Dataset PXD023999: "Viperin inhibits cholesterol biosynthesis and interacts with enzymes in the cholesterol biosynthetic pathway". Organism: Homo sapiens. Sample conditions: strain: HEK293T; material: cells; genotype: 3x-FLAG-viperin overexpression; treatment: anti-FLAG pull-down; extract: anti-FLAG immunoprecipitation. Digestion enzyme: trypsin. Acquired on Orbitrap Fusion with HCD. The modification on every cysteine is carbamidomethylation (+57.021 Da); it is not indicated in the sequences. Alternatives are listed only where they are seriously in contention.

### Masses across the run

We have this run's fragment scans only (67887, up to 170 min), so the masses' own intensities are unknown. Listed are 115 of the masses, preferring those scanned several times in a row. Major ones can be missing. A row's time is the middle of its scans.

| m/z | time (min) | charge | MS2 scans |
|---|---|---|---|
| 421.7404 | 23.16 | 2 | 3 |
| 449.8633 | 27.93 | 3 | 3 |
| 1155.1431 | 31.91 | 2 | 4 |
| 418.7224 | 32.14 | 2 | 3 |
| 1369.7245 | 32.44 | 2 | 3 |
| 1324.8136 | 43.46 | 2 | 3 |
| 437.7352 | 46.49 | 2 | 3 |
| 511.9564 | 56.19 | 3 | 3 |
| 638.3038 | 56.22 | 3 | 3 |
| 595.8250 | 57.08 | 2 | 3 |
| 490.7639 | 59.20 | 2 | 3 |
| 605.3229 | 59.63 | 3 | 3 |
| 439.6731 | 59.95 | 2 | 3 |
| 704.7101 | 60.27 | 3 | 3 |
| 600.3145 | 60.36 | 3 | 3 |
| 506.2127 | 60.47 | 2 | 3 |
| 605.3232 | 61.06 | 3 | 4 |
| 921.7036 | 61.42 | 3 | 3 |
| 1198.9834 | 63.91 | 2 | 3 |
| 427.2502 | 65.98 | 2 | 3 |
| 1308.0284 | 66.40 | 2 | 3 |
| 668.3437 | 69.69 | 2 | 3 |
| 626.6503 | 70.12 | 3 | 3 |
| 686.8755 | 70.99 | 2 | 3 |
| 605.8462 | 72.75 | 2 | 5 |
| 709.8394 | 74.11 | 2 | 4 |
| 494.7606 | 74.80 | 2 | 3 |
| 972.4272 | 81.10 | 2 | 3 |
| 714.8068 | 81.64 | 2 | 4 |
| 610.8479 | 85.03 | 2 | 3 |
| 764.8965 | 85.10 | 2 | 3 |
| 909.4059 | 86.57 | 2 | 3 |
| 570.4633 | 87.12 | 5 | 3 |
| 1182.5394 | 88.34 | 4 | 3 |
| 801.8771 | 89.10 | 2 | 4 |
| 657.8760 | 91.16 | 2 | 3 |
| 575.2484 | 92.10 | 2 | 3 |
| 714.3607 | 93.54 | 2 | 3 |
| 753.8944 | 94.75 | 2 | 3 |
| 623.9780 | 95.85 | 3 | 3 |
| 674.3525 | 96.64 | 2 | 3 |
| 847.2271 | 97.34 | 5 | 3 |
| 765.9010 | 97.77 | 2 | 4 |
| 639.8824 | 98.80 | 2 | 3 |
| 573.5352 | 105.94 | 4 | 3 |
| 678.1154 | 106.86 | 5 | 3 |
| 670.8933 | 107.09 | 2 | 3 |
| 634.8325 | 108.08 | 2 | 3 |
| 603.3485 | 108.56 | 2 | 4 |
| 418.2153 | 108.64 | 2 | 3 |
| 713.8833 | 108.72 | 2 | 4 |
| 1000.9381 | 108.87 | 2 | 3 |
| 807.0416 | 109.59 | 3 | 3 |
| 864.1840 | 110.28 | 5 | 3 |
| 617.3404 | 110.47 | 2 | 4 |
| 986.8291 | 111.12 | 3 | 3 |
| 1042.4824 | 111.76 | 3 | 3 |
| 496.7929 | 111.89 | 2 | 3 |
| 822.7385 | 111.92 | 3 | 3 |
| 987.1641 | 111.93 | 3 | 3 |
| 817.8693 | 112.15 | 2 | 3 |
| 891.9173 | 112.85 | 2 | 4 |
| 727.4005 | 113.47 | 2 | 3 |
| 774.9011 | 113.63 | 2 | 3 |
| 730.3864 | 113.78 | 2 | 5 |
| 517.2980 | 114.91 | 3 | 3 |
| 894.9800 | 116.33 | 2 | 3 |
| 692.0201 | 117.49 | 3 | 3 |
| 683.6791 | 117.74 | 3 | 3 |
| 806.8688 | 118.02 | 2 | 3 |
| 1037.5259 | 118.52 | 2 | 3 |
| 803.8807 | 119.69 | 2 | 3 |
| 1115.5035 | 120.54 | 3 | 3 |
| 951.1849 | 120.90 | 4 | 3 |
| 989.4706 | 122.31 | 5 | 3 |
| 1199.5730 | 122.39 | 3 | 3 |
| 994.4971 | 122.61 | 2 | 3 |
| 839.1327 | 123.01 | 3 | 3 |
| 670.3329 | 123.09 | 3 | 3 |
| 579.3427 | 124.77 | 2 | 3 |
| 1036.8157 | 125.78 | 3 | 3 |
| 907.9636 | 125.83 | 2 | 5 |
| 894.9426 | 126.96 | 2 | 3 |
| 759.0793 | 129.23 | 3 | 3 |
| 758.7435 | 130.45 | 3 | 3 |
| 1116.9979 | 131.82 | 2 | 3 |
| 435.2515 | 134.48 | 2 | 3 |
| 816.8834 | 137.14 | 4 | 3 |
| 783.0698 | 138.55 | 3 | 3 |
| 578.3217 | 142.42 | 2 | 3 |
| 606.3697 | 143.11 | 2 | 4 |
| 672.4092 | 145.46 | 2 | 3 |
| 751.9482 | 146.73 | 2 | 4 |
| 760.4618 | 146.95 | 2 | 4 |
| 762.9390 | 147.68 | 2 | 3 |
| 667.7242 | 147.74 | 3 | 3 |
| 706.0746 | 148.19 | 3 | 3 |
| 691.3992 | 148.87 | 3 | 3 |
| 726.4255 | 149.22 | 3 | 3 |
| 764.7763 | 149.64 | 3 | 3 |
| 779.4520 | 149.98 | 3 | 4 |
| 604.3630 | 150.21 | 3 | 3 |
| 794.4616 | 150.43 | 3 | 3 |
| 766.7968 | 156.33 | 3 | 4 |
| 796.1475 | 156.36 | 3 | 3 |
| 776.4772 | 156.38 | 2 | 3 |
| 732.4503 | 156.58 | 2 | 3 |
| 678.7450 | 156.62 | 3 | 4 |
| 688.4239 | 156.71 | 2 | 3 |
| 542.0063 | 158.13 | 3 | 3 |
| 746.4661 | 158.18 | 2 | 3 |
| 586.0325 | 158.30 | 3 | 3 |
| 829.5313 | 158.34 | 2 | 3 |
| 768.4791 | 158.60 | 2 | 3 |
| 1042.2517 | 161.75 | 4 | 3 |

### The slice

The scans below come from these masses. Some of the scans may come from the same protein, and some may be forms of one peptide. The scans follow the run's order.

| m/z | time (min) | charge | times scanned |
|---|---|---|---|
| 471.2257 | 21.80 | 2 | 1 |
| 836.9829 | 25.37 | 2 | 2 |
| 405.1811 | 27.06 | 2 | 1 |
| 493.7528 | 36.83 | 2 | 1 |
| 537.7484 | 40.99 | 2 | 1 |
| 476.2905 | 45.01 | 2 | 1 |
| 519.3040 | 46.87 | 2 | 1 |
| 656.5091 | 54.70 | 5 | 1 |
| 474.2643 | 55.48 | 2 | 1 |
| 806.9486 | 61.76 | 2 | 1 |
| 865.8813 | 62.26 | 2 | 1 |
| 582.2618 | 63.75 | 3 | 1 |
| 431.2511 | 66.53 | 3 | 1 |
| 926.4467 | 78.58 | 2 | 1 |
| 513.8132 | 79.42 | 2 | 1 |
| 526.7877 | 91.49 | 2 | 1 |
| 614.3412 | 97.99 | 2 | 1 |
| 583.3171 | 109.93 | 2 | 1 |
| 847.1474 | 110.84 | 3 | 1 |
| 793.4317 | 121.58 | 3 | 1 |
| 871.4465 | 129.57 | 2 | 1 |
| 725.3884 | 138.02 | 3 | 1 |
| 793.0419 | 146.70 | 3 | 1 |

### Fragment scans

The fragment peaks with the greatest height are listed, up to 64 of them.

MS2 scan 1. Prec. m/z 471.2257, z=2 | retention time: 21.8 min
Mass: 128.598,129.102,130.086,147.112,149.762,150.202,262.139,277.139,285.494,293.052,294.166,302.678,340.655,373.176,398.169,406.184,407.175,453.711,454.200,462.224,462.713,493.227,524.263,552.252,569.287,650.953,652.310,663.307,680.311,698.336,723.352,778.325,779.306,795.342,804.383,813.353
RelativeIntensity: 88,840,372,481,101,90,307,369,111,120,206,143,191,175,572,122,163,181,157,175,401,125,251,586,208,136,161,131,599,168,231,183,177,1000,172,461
Ranking:
1. HREEQDK [98%]
Source protein: Cyclin-dependent kinase 11A (CDK11A, Q9UQ88) (or a close relative)
Ion assignments:
  147.112 y1
  262.139 y2
  804.383 y6
  294.166 b2
  552.252 b4
  680.311 b5
  340.655 b5(2+)
  795.342 b6
  398.169 b6(2+)
  129.102 y1-H2O
  130.086 y1-NH3
  373.176 y3-NH3
  277.139 b2-NH3
  406.184 b3-NH3
  778.325 b6-NH3
  652.310 a5
  462.224 p-H2O(2+)
  462.713 p-NH3(2+)

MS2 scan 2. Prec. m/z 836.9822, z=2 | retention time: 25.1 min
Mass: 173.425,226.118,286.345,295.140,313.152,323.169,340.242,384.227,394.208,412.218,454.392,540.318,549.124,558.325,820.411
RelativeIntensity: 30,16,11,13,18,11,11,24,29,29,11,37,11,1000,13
Ranking: unknown

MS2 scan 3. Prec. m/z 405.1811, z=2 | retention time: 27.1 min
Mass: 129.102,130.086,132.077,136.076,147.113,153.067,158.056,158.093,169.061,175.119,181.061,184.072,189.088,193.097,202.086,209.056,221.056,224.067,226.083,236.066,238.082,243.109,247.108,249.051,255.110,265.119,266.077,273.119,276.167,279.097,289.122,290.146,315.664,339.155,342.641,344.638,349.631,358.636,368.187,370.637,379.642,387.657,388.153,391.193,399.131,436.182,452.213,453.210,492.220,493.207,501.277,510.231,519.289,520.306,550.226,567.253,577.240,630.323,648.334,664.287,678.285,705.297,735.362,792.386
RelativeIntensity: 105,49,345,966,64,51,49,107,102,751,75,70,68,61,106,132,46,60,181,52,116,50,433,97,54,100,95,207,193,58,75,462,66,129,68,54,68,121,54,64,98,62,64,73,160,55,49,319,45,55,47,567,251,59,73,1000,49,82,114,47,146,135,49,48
Ranking:
1. NQGGYDR [99%]
Source protein: RNA-binding protein 3 (RBM3, P98179)
Ion assignments:
  175.119 y1
  290.146 y2
  453.210 y3
  510.231 y4
  567.253 y5
  243.109 b2
  158.093 y1-NH3
  273.119 y2-NH3
  436.182 y3-NH3
  492.220 y4-H2O
  493.207 y4-NH3
  247.108 y4-NH3(2+)
  550.226 y5-NH3
  678.285 y6-NH3
  339.155 y6-H2O(2+)
  226.083 b2-NH3
  279.097 int YD
  136.076 Imm-Y

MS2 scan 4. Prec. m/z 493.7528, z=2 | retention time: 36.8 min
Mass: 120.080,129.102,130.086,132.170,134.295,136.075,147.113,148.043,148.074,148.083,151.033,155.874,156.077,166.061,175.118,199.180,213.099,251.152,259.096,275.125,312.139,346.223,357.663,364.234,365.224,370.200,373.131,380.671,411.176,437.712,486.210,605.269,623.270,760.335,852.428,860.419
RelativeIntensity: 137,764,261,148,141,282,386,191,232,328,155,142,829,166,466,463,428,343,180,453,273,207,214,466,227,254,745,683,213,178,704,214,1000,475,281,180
Ranking:
1. LLHHLCGH [99%]
Source protein: Fanconi anemia group D2 protein (FANCD2, Q9BXW9)
Ion assignments:
  156.077 y1
  213.099 y2
  373.131 y3
  486.210 y4
  623.270 y5
  312.139 y5(2+)
  760.335 y6
  380.671 y6(2+)
  364.234 b3
  251.152 b4(2+)
  346.223 b3-H2O
  199.180 a2
  275.125 int HH

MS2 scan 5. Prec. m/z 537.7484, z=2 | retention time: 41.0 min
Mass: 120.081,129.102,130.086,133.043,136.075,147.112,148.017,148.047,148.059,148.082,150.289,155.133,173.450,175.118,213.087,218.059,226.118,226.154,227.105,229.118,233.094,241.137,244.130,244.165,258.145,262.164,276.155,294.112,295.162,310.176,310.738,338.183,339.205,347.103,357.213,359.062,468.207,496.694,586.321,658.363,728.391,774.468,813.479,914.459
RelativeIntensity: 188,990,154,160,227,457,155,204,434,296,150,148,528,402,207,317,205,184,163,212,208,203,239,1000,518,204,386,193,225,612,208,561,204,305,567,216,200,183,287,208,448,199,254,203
Ranking:
1. CGEAALNDPK [99%]
Source protein: Cullin-1 (CUL1, Q13616)
Ion assignments:
  147.112 y1
  244.165 y2
  586.321 y5
  728.391 y7
  914.459 y9
  218.059 b2
  347.103 b3
  129.102 y1-H2O
  130.086 y1-NH3
  226.154 y2-H2O
  133.043 a1

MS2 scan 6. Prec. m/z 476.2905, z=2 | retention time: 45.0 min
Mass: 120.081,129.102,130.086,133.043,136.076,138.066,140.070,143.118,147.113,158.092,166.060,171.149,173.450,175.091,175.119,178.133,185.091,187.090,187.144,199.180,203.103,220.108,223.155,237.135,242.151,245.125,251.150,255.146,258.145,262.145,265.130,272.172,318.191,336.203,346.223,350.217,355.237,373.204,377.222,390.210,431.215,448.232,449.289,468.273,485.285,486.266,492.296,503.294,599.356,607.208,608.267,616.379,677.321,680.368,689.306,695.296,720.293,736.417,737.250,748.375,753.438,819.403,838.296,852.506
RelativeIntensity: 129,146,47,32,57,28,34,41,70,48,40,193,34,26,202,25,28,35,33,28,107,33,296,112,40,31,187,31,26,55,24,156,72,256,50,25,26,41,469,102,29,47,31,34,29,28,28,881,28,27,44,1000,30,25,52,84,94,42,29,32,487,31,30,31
Ranking:
1. VVHIIQSR [99%]
Source protein: Bromodomain-containing protein 4 (BRD4, O60885) (or a close relative)
Ion assignments:
  175.119 y1
  390.210 y3
  503.294 y4
  616.379 y5
  753.438 y6
  377.222 y6(2+)
  852.506 y7
  336.203 b3
  449.289 b4
  158.092 y1-NH3
  245.125 y2-NH3
  485.285 y4-H2O
  486.266 y4-NH3
  599.356 y5-NH3
  736.417 y6-NH3
  318.191 b3-H2O
  171.149 a2
  223.155 int HI-CO
  237.135 int VH
  242.151 int IQ
  251.150 int HI
  350.217 int VHI
  355.237 int IIQ
  492.296 int HIIQ

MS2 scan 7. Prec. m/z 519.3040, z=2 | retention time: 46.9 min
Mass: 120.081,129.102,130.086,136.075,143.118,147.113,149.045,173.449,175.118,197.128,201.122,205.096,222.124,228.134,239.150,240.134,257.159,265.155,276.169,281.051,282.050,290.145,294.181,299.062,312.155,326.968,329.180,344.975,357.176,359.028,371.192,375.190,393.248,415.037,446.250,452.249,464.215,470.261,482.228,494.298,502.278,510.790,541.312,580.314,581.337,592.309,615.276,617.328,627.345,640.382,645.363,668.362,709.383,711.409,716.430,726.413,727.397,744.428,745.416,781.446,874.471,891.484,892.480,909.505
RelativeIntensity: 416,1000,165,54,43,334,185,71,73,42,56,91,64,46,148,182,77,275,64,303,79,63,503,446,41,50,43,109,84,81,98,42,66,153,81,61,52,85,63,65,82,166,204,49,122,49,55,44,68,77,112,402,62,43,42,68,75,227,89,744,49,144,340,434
Ranking:
1. KQLSSTVFK [99%]
Source protein: Fanconi anemia group D2 protein (FANCD2, Q9BXW9)
Ion assignments:
  147.113 y1
  294.181 y2
  393.248 y3
  494.298 y4
  581.337 y5
  668.362 y6
  781.446 y7
  909.505 y8
  257.159 b2
  645.363 b6
  744.428 b7
  891.484 b8
  446.250 b8(2+)
  129.102 y1-H2O
  130.086 y1-NH3
  276.169 y2-H2O
  892.480 y8-NH3
  239.150 b2-H2O
  240.134 b2-NH3
  627.345 b6-H2O
  726.413 b7-H2O
  727.397 b7-NH3
  874.471 b8-NH3
  716.430 a7
  510.790 p-NH3(2+)
  201.122 int LS
  329.180 int QLS
  375.190 int SSTV
  120.081 Imm-F

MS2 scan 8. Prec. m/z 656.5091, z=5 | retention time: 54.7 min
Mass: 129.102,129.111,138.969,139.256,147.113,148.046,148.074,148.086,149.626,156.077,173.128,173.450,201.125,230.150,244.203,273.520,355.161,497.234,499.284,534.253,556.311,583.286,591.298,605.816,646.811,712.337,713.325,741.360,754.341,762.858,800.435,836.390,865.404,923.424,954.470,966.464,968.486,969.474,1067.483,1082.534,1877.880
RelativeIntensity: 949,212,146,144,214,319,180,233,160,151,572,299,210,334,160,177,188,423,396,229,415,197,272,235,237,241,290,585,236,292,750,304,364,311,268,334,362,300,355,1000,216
Ranking:
1. KFEQSHLHMSSETQANNELTTN(+0.98)GHGPPASK [55%]
Source protein: DNA polymerase delta subunit 3 (POLD3, Q15054), if the peptide is right
Ion assignments:
  147.113 y1
  499.284 y5
  556.311 y6
  865.404 y9
  966.464 y10
  1067.483 y11
  534.253 y11(2+)
  712.337 y14(2+)
  129.102 y1-H2O
  646.811 y13-NH3(2+)
  762.858 b13-H2O(2+)

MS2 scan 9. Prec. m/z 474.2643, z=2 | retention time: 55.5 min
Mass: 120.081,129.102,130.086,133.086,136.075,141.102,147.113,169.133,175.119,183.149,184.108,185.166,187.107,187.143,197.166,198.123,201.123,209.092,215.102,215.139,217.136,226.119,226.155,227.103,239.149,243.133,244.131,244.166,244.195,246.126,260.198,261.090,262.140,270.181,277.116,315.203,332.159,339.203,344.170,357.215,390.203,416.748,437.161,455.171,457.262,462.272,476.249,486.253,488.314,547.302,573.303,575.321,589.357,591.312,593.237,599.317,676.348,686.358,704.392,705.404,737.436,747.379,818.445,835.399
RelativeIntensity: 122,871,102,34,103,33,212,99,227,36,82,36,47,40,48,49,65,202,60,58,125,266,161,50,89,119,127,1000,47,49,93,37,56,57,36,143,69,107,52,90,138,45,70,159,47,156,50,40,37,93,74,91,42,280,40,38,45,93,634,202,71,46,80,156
Ranking:
1. DKLEFAPK [99%]
Source protein: Small integral membrane protein 12 (SMIM12, Q96EX1)
Ion assignments:
  147.113 y1
  244.166 y2
  315.203 y3
  462.272 y4
  591.312 y5
  704.392 y6
  416.748 y7(2+)
  244.131 b2
  357.215 b3
  486.253 b4
  129.102 y1-H2O
  130.086 y1-NH3
  226.155 y2-H2O
  573.303 y5-H2O
  226.119 b2-H2O
  227.103 b2-NH3
  339.203 b3-H2O
  686.358 b6-H2O
  344.170 b6-NH3(2+)
  215.139 int LE-CO
  243.133 int LE
  277.116 int EF
  390.203 int LEF
  120.081 Imm-F

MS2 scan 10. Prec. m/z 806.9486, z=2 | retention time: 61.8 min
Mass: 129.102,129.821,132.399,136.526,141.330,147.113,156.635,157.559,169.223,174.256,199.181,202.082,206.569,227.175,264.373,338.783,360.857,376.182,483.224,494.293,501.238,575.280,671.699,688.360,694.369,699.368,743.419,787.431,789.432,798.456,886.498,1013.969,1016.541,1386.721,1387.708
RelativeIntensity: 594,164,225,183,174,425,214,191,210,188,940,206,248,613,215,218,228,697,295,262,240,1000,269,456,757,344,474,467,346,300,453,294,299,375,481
Ranking:
1. IIAGDKEVVIAQNDK [99%]
Source protein: Protein transport protein Sec31A (SEC31A, O94979)
Ion assignments:
  147.113 y1
  376.182 y3
  575.280 y5
  688.360 y6
  787.431 y7
  886.498 y8
  1386.721 y13
  227.175 b2
  129.102 y1-H2O
  199.181 a2

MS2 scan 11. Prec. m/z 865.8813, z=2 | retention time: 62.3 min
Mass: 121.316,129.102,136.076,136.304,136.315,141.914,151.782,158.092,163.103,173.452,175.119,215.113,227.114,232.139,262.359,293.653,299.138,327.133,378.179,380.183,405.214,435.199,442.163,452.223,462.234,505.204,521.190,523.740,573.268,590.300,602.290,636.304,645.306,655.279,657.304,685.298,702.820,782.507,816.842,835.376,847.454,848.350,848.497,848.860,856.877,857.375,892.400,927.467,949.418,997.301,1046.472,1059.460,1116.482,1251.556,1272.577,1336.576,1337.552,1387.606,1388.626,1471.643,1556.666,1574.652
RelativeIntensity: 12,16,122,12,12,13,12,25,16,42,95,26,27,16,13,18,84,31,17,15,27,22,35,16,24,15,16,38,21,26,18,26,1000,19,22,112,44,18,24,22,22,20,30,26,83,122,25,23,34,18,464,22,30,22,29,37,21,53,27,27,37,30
Ranking:
1. YYDSRPGGYGYGYGR [99%]
Source protein: RNA-binding protein 3 (RBM3, P98179)
Ion assignments:
  175.119 y1
  232.139 y2
  452.223 y4
  835.376 y7
  892.400 y8
  949.418 y9
  1046.472 y10
  523.740 y10(2+)
  645.306 y12(2+)
  702.820 y13(2+)
  327.133 b2
  442.163 b3
  685.298 b5
  1059.460 b9
  1116.482 b10
  1336.576 b12
  1556.666 b14
  158.092 y1-NH3
  215.113 y2-NH3
  378.179 y3-NH3
  435.199 y4-NH3
  655.279 y6-NH3
  1272.577 y12-NH3
  636.304 y12-H2O(2+)
  1387.606 y13-NH3
  299.138 a2
  657.304 a5
  856.877 p-H2O(2+)
  857.375 p-NH3(2+)
  136.076 Imm-Y

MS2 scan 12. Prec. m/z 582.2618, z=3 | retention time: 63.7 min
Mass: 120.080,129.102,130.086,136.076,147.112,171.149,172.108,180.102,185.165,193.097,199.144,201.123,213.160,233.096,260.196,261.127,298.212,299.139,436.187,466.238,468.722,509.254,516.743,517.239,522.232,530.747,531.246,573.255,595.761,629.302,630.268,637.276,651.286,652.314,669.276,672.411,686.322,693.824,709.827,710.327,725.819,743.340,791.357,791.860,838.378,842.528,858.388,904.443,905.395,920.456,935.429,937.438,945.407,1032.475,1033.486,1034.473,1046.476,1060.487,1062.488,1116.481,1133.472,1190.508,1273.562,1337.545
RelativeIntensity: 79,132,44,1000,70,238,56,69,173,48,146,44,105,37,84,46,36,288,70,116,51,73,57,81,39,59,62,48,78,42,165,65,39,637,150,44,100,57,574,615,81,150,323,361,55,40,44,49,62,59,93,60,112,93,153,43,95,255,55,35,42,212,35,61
Relative to scan 11, this peptide measures about 14.02 Da heavier. Recurring here: that scan's b10. Moved by the same mass, divided by the ion's charge: scan 11's y4 to 466.238, y10 to 1060.487, y10(2+) to 530.747, y12(2+) to 652.314, y13(2+) to 709.827.
Ranking:
1. YYDSRPGGYGYGYGR(+14.02) [90%]
Source protein: RNA-binding protein 3 (RBM3, P98179)
Ion assignments:
  466.238 y4
  629.302 y5
  686.322 y6
  1060.487 y10
  530.747 y10(2+)
  652.314 y12(2+)
  709.827 y13(2+)
  791.357 y14(2+)
  1116.481 b10
  172.108 y1-NH3
  522.232 y10-NH3(2+)
  299.139 a2
  136.076 Imm-Y
  531.246 y10(2+) M+1
  710.327 y13(2+) M+1
  791.860 y14(2+) M+1

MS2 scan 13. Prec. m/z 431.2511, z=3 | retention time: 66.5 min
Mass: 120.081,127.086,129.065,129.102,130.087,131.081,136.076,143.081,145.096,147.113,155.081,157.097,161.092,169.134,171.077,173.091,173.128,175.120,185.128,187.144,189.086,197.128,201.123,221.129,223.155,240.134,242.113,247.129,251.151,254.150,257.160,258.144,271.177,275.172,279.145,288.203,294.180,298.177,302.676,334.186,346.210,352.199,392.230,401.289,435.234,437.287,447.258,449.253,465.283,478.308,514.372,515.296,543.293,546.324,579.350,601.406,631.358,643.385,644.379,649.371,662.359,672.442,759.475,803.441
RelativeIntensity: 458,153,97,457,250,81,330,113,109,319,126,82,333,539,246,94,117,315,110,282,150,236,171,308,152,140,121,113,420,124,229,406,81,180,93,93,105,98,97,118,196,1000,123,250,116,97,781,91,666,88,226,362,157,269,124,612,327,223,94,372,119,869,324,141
Ranking:
1. TIHLPSPVTAQK [99%]
Source protein: Elongation factor 2 (EEF2, P13639)
Ion assignments:
  147.113 y1
  275.172 y2
  346.210 y3
  447.258 y4
  546.324 y5
  643.385 y6
  352.199 b3
  465.283 b4
  649.371 b6
  129.102 y1-H2O
  130.087 y1-NH3
  257.160 y2-H2O
  258.144 y2-NH3
  197.128 b2-H2O
  334.186 b3-H2O
  631.358 b6-H2O
  187.144 a2
  437.287 a4
  298.177 int LPS
  435.234 int HLPS

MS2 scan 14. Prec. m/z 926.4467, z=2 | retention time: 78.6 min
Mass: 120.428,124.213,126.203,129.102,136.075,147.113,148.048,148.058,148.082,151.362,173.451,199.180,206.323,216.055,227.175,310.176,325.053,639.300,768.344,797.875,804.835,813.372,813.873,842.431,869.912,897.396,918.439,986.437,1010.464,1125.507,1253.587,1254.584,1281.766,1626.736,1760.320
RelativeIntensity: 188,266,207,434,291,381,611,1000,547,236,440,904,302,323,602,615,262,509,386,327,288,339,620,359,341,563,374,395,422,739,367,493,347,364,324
Ranking:
1. ILENEKDLEEAEEYK [99%]
Source protein: Tubulin-specific chaperone A (TBCA, O75347)
Ion assignments:
  147.113 y1
  310.176 y2
  639.300 y5
  768.344 y6
  897.396 y7
  1010.464 y8
  1125.507 y9
  1253.587 y10
  813.372 y13(2+)
  869.912 y14(2+)
  227.175 b2
  842.431 b7
  129.102 y1-H2O
  804.835 y13-NH3(2+)
  199.180 a2
  136.075 Imm-Y
  813.873 y13(2+) M+1
  1254.584 y10 M+1

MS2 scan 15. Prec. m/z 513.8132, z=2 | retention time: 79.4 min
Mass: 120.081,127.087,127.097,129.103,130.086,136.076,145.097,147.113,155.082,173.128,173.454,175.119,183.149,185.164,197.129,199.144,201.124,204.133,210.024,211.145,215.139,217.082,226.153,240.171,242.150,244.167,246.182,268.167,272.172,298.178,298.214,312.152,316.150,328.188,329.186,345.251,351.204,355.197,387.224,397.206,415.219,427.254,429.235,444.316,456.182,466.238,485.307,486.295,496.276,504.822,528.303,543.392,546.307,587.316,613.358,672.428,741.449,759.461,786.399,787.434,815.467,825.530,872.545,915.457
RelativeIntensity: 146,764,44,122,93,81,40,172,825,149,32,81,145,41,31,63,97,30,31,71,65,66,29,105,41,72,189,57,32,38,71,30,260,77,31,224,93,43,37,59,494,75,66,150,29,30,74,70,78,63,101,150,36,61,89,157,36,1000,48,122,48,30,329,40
Ranking:
1. GPISEVVVVK [99%]
Source protein: RNA-binding protein 3 (RBM3, P98179)
Ion assignments:
  147.113 y1
  246.182 y2
  345.251 y3
  444.316 y4
  543.392 y5
  672.428 y6
  759.461 y7
  872.545 y8
  485.307 y9(2+)
  155.082 b2
  268.167 b3
  355.197 b4
  129.103 y1-H2O
  130.086 y1-NH3
  741.449 y7-H2O
  127.087 a2
  240.171 a3
  173.128 int IS-CO
  183.149 int PI-CO
  199.144 int VV
  201.124 int IS
  211.145 int PI
  217.082 int SE
  298.178 int PIS
  298.214 int VVV
  316.150 int SEV
  328.188 int EVV
  415.219 int SEVV
  427.254 int EVVV
  429.235 int ISEV

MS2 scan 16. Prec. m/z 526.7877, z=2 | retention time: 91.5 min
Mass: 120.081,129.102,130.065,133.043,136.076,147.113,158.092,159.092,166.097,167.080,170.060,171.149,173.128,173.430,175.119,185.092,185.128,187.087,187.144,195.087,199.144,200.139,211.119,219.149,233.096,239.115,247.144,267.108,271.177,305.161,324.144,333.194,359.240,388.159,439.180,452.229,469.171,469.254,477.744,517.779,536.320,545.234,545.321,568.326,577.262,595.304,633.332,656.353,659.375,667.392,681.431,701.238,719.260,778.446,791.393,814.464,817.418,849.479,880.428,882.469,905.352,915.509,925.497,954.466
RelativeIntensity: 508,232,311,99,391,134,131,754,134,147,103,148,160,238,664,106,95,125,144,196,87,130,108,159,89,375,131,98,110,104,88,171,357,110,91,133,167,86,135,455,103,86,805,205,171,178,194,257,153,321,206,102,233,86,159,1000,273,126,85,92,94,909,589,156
Ranking:
1. HTFVVFFR [99%]
Source protein: Fanconi anemia group D2 protein (FANCD2, Q9BXW9)
Ion assignments:
  175.119 y1
  469.254 y3
  568.326 y4
  667.392 y5
  814.464 y6
  915.509 y7
  239.115 b2
  158.092 y1-NH3
  305.161 y2-NH3
  452.229 y3-NH3
  211.119 a2
  517.779 p-H2O(2+)
  120.081 Imm-F

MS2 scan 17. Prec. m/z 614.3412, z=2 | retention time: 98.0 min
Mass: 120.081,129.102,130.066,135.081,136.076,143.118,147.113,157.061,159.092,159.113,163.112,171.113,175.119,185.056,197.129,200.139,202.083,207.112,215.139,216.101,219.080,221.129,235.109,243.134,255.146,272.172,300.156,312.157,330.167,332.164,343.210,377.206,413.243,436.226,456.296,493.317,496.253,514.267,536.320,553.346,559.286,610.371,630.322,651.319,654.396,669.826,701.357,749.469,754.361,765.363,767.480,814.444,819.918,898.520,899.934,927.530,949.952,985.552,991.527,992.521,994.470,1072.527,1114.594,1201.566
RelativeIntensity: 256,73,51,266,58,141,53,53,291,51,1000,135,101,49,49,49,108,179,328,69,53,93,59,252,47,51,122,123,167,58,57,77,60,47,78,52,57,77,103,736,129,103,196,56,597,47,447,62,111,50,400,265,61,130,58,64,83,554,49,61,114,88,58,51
Ranking:
1. LESMLTPPIAR [99%]
Source protein: Fanconi anemia group D2 protein (FANCD2, Q9BXW9)
Ion assignments:
  175.119 y1
  456.296 y4
  553.346 y5
  654.396 y6
  767.480 y7
  898.520 y8
  985.552 y9
  1114.594 y10
  243.134 b2
  330.167 b3
  536.320 y5-NH3
  749.469 y7-H2O
  312.157 b3-H2O
  215.139 a2
  332.164 int SML

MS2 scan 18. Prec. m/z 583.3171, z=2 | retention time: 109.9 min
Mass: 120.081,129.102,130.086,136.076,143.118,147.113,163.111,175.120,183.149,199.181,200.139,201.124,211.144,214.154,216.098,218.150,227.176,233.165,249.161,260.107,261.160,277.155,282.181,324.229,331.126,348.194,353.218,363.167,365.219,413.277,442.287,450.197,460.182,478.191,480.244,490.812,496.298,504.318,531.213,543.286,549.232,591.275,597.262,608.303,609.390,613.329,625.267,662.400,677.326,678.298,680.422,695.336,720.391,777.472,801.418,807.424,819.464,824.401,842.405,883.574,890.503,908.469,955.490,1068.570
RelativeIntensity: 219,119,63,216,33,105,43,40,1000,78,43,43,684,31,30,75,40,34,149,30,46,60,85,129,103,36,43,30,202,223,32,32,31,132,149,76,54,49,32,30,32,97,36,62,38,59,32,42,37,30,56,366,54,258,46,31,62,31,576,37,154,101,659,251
Ranking:
1. PLLFSQDFAK [99%]
Source protein: Fanconi anemia group D2 protein (FANCD2, Q9BXW9)
Ion assignments:
  147.113 y1
  218.150 y2
  365.219 y3
  480.244 y4
  608.303 y5
  695.336 y6
  842.405 y7
  955.490 y8
  1068.570 y9
  211.144 b2
  324.229 b3
  801.418 b7
  129.102 y1-H2O
  130.086 y1-NH3
  200.139 y2-H2O
  201.124 y2-NH3
  348.194 y3-NH3
  591.275 y5-NH3
  677.326 y6-H2O
  824.401 y7-H2O
  183.149 a2
  199.181 int LL-CO
  216.098 int SQ
  227.176 int LL
  233.165 int LF-CO
  261.160 int LF
  331.126 int SQD
  363.167 int FSQ
  478.191 int FSQD
  120.081 Imm-F

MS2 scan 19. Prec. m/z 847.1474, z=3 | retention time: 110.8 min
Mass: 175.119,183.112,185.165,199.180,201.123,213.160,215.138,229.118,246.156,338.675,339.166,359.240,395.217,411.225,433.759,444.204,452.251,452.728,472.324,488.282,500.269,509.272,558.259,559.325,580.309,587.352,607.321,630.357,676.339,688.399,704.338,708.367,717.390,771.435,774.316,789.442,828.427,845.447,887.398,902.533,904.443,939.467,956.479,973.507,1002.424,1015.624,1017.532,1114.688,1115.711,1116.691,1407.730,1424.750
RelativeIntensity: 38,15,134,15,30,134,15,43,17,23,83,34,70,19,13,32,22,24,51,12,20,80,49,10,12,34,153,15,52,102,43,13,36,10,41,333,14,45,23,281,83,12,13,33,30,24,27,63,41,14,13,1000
Ranking:
1. DLKTSN(+0.98)LLLSHAGILKVGDFGLAR [40%]
2. LDLSELLTHIPRHKLNTFHVR [10%]
Source protein: Cyclin-dependent kinase 11A (CDK11A, Q9UQ88) (or a close relative), if the peptide is right
Ion assignments (top candidate):
  175.119 y1
  246.156 y2
  359.240 y3
  229.118 b2
  789.442 b15(2+)
  201.123 a2

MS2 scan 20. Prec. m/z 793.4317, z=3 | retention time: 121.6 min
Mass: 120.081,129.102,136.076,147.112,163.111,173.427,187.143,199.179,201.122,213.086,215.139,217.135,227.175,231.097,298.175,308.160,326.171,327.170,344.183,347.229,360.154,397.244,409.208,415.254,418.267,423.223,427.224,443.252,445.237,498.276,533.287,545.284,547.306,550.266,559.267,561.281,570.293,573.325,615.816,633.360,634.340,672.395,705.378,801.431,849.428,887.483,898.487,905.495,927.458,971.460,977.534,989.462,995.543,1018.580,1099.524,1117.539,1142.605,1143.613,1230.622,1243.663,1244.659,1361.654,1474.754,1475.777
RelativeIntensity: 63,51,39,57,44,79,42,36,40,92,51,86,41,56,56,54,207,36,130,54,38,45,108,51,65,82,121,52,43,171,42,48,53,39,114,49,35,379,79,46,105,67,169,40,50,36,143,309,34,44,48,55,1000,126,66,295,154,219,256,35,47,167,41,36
Ranking: no peptide assigned

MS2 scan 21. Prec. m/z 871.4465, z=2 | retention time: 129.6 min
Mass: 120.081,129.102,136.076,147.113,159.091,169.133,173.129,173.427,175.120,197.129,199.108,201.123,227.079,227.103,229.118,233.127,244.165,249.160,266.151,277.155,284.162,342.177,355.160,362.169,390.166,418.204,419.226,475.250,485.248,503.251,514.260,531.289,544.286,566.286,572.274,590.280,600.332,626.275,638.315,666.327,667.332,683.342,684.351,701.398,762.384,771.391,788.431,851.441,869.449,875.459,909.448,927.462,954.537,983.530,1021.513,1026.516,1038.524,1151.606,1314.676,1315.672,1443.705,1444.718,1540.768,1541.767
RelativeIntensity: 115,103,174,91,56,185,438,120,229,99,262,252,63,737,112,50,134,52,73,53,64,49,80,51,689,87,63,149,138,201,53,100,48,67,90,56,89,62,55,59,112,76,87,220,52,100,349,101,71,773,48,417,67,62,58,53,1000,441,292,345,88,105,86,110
Ranking: unknown
A peptide near this m/z would explain some peaks: SLPEYLYSSGLLQDR [z=2] - y1 175.120, b2 201.123, y3 418.204, y4 531.289, b5 590.280, y6 701.398, y7 788.431, y8 875.459, y9 1038.524, y10 1151.606, y11 1314.676, y12 1443.705, y13 1540.768

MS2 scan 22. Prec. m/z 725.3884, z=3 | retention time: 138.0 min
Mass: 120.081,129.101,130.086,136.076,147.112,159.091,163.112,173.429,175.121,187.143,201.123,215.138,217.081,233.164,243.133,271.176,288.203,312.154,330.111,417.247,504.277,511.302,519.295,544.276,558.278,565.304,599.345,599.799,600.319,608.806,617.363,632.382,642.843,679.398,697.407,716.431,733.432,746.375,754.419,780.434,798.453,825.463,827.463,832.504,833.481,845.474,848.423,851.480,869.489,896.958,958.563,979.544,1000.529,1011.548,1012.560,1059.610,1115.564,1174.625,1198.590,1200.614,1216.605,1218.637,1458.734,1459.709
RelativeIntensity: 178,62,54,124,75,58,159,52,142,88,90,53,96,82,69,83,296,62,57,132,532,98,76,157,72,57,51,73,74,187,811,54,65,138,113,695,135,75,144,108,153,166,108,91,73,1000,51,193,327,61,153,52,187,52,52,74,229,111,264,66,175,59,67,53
Ranking:
1. FILHSVTAMDTLEVISELR [99%]
Source protein: Fanconi anemia group D2 protein (FANCD2, Q9BXW9)
Ion assignments:
  175.121 y1
  288.203 y2
  417.247 y3
  504.277 y4
  617.363 y5
  716.431 y6
  845.474 y7
  958.563 y8
  1059.610 y9
  1174.625 y10
  511.302 b4
  697.407 b6
  798.453 b7
  869.489 b8
  1000.529 b9
  1115.564 b10
  558.278 b10(2+)
  1216.605 b11
  608.806 b11(2+)
  1458.734 b13
  271.176 y2-NH3
  599.345 y5-H2O
  827.463 y7-H2O
  679.398 b6-H2O
  780.434 b7-H2O
  851.480 b8-H2O
  1198.590 b11-H2O
  599.799 b11-H2O(2+)
  233.164 a2
  187.143 int TL-CO
  201.123 int VT
  215.138 int TL
  217.081 int DT
  243.133 int LE
  120.081 Imm-F

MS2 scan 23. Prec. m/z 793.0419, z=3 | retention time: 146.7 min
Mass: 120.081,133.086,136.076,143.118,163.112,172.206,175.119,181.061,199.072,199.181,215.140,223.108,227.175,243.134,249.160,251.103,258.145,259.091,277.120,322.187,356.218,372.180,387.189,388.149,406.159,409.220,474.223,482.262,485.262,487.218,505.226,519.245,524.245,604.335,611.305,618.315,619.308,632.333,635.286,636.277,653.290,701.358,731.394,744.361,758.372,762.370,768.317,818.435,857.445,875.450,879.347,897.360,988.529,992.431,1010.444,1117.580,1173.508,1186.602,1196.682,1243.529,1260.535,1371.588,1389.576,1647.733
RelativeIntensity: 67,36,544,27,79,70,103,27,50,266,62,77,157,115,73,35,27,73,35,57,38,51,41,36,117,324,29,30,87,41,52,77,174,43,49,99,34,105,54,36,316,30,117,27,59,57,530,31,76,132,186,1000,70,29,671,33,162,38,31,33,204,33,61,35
Ranking:
1. IIEEFVSGLESYIEDEDSFR [99%]
Source protein: Fanconi anemia group D2 protein (FANCD2, Q9BXW9)
Ion assignments:
  175.119 y1
  322.187 y2
  409.220 y3
  524.245 y4
  653.290 y5
  768.317 y6
  897.360 y7
  1010.444 y8
  1173.508 y9
  1260.535 y10
  1389.576 y11
  227.175 b2
  356.218 b3
  485.262 b4
  632.333 b5
  731.394 b6
  818.435 b7
  875.450 b8
  988.529 b9
  1117.580 b10
  635.286 y5-H2O
  879.347 y7-H2O
  992.431 y8-H2O
  857.445 b8-H2O
  1186.602 b11-H2O
  199.181 a2
  604.335 a5
  215.140 int IE-CO
  223.108 int SY-CO
  243.134 int IE
  251.103 int SY
  258.145 int SGL
  259.091 int EE
  277.120 int EF
  372.180 int IEE
  387.189 int SGLE
  388.149 int EEF-H2O
  406.159 int EEF
  505.226 int EEFV
  519.245 int IEEF
  120.081 Imm-F
  136.076 Imm-Y

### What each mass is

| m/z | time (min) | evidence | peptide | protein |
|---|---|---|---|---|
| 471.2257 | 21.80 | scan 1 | HREEQDK | CDK11A (or a close relative) |
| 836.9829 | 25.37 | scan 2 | unknown | - |
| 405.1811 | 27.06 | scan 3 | NQGGYDR | RBM3 |
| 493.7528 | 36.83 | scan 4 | LLHHLCGH | FANCD2 |
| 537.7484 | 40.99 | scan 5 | CGEAALNDPK | CUL1 |
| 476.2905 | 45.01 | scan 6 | VVHIIQSR | BRD4 (or a close relative) |
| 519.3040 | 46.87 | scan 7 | KQLSSTVFK | FANCD2 |
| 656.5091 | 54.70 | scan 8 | KFEQSHLHMSSETQANNELTTN(+0.98)GHGPPASK (uncertain) | POLD3, if the peptide is right |
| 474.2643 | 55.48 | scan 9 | DKLEFAPK | SMIM12 |
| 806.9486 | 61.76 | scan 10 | IIAGDKEVVIAQNDK | SEC31A |
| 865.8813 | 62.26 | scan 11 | YYDSRPGGYGYGYGR | RBM3 |
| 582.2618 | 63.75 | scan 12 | YYDSRPGGYGYGYGR(+14.02) | RBM3 |
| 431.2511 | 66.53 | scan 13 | TIHLPSPVTAQK | EEF2 |
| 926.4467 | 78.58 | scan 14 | ILENEKDLEEAEEYK | TBCA |
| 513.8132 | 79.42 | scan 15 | GPISEVVVVK | RBM3 |
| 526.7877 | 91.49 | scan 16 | HTFVVFFR | FANCD2 |
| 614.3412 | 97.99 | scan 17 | LESMLTPPIAR | FANCD2 |
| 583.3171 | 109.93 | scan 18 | PLLFSQDFAK | FANCD2 |
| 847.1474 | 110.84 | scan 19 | DLKTSN(+0.98)LLLSHAGILKVGDFGLAR (only a guess) | CDK11A (or a close relative), if the peptide is right |
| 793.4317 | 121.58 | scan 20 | unknown | - |
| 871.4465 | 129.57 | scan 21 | unknown | - |
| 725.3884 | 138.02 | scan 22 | FILHSVTAMDTLEVISELR | FANCD2 |
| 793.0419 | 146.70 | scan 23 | IIEEFVSGLESYIEDEDSFR | FANCD2 |

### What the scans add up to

- Scans 3, 11, 12 and 15: 3 peptides of RNA-binding protein 3 (RBM3, P98179). These scans cover residues 30-39, 117-131 and 139-145 of its 157 residues.
- Scans 4, 7, 16, 17, 18, 22 and 23: 7 peptides of Fanconi anemia group D2 protein (FANCD2, Q9BXW9). These scans cover residues 92-111, 284-302, 561-569, 701-710, 976-986, 1229-1236 and 1337-1344 of its 1451 residues.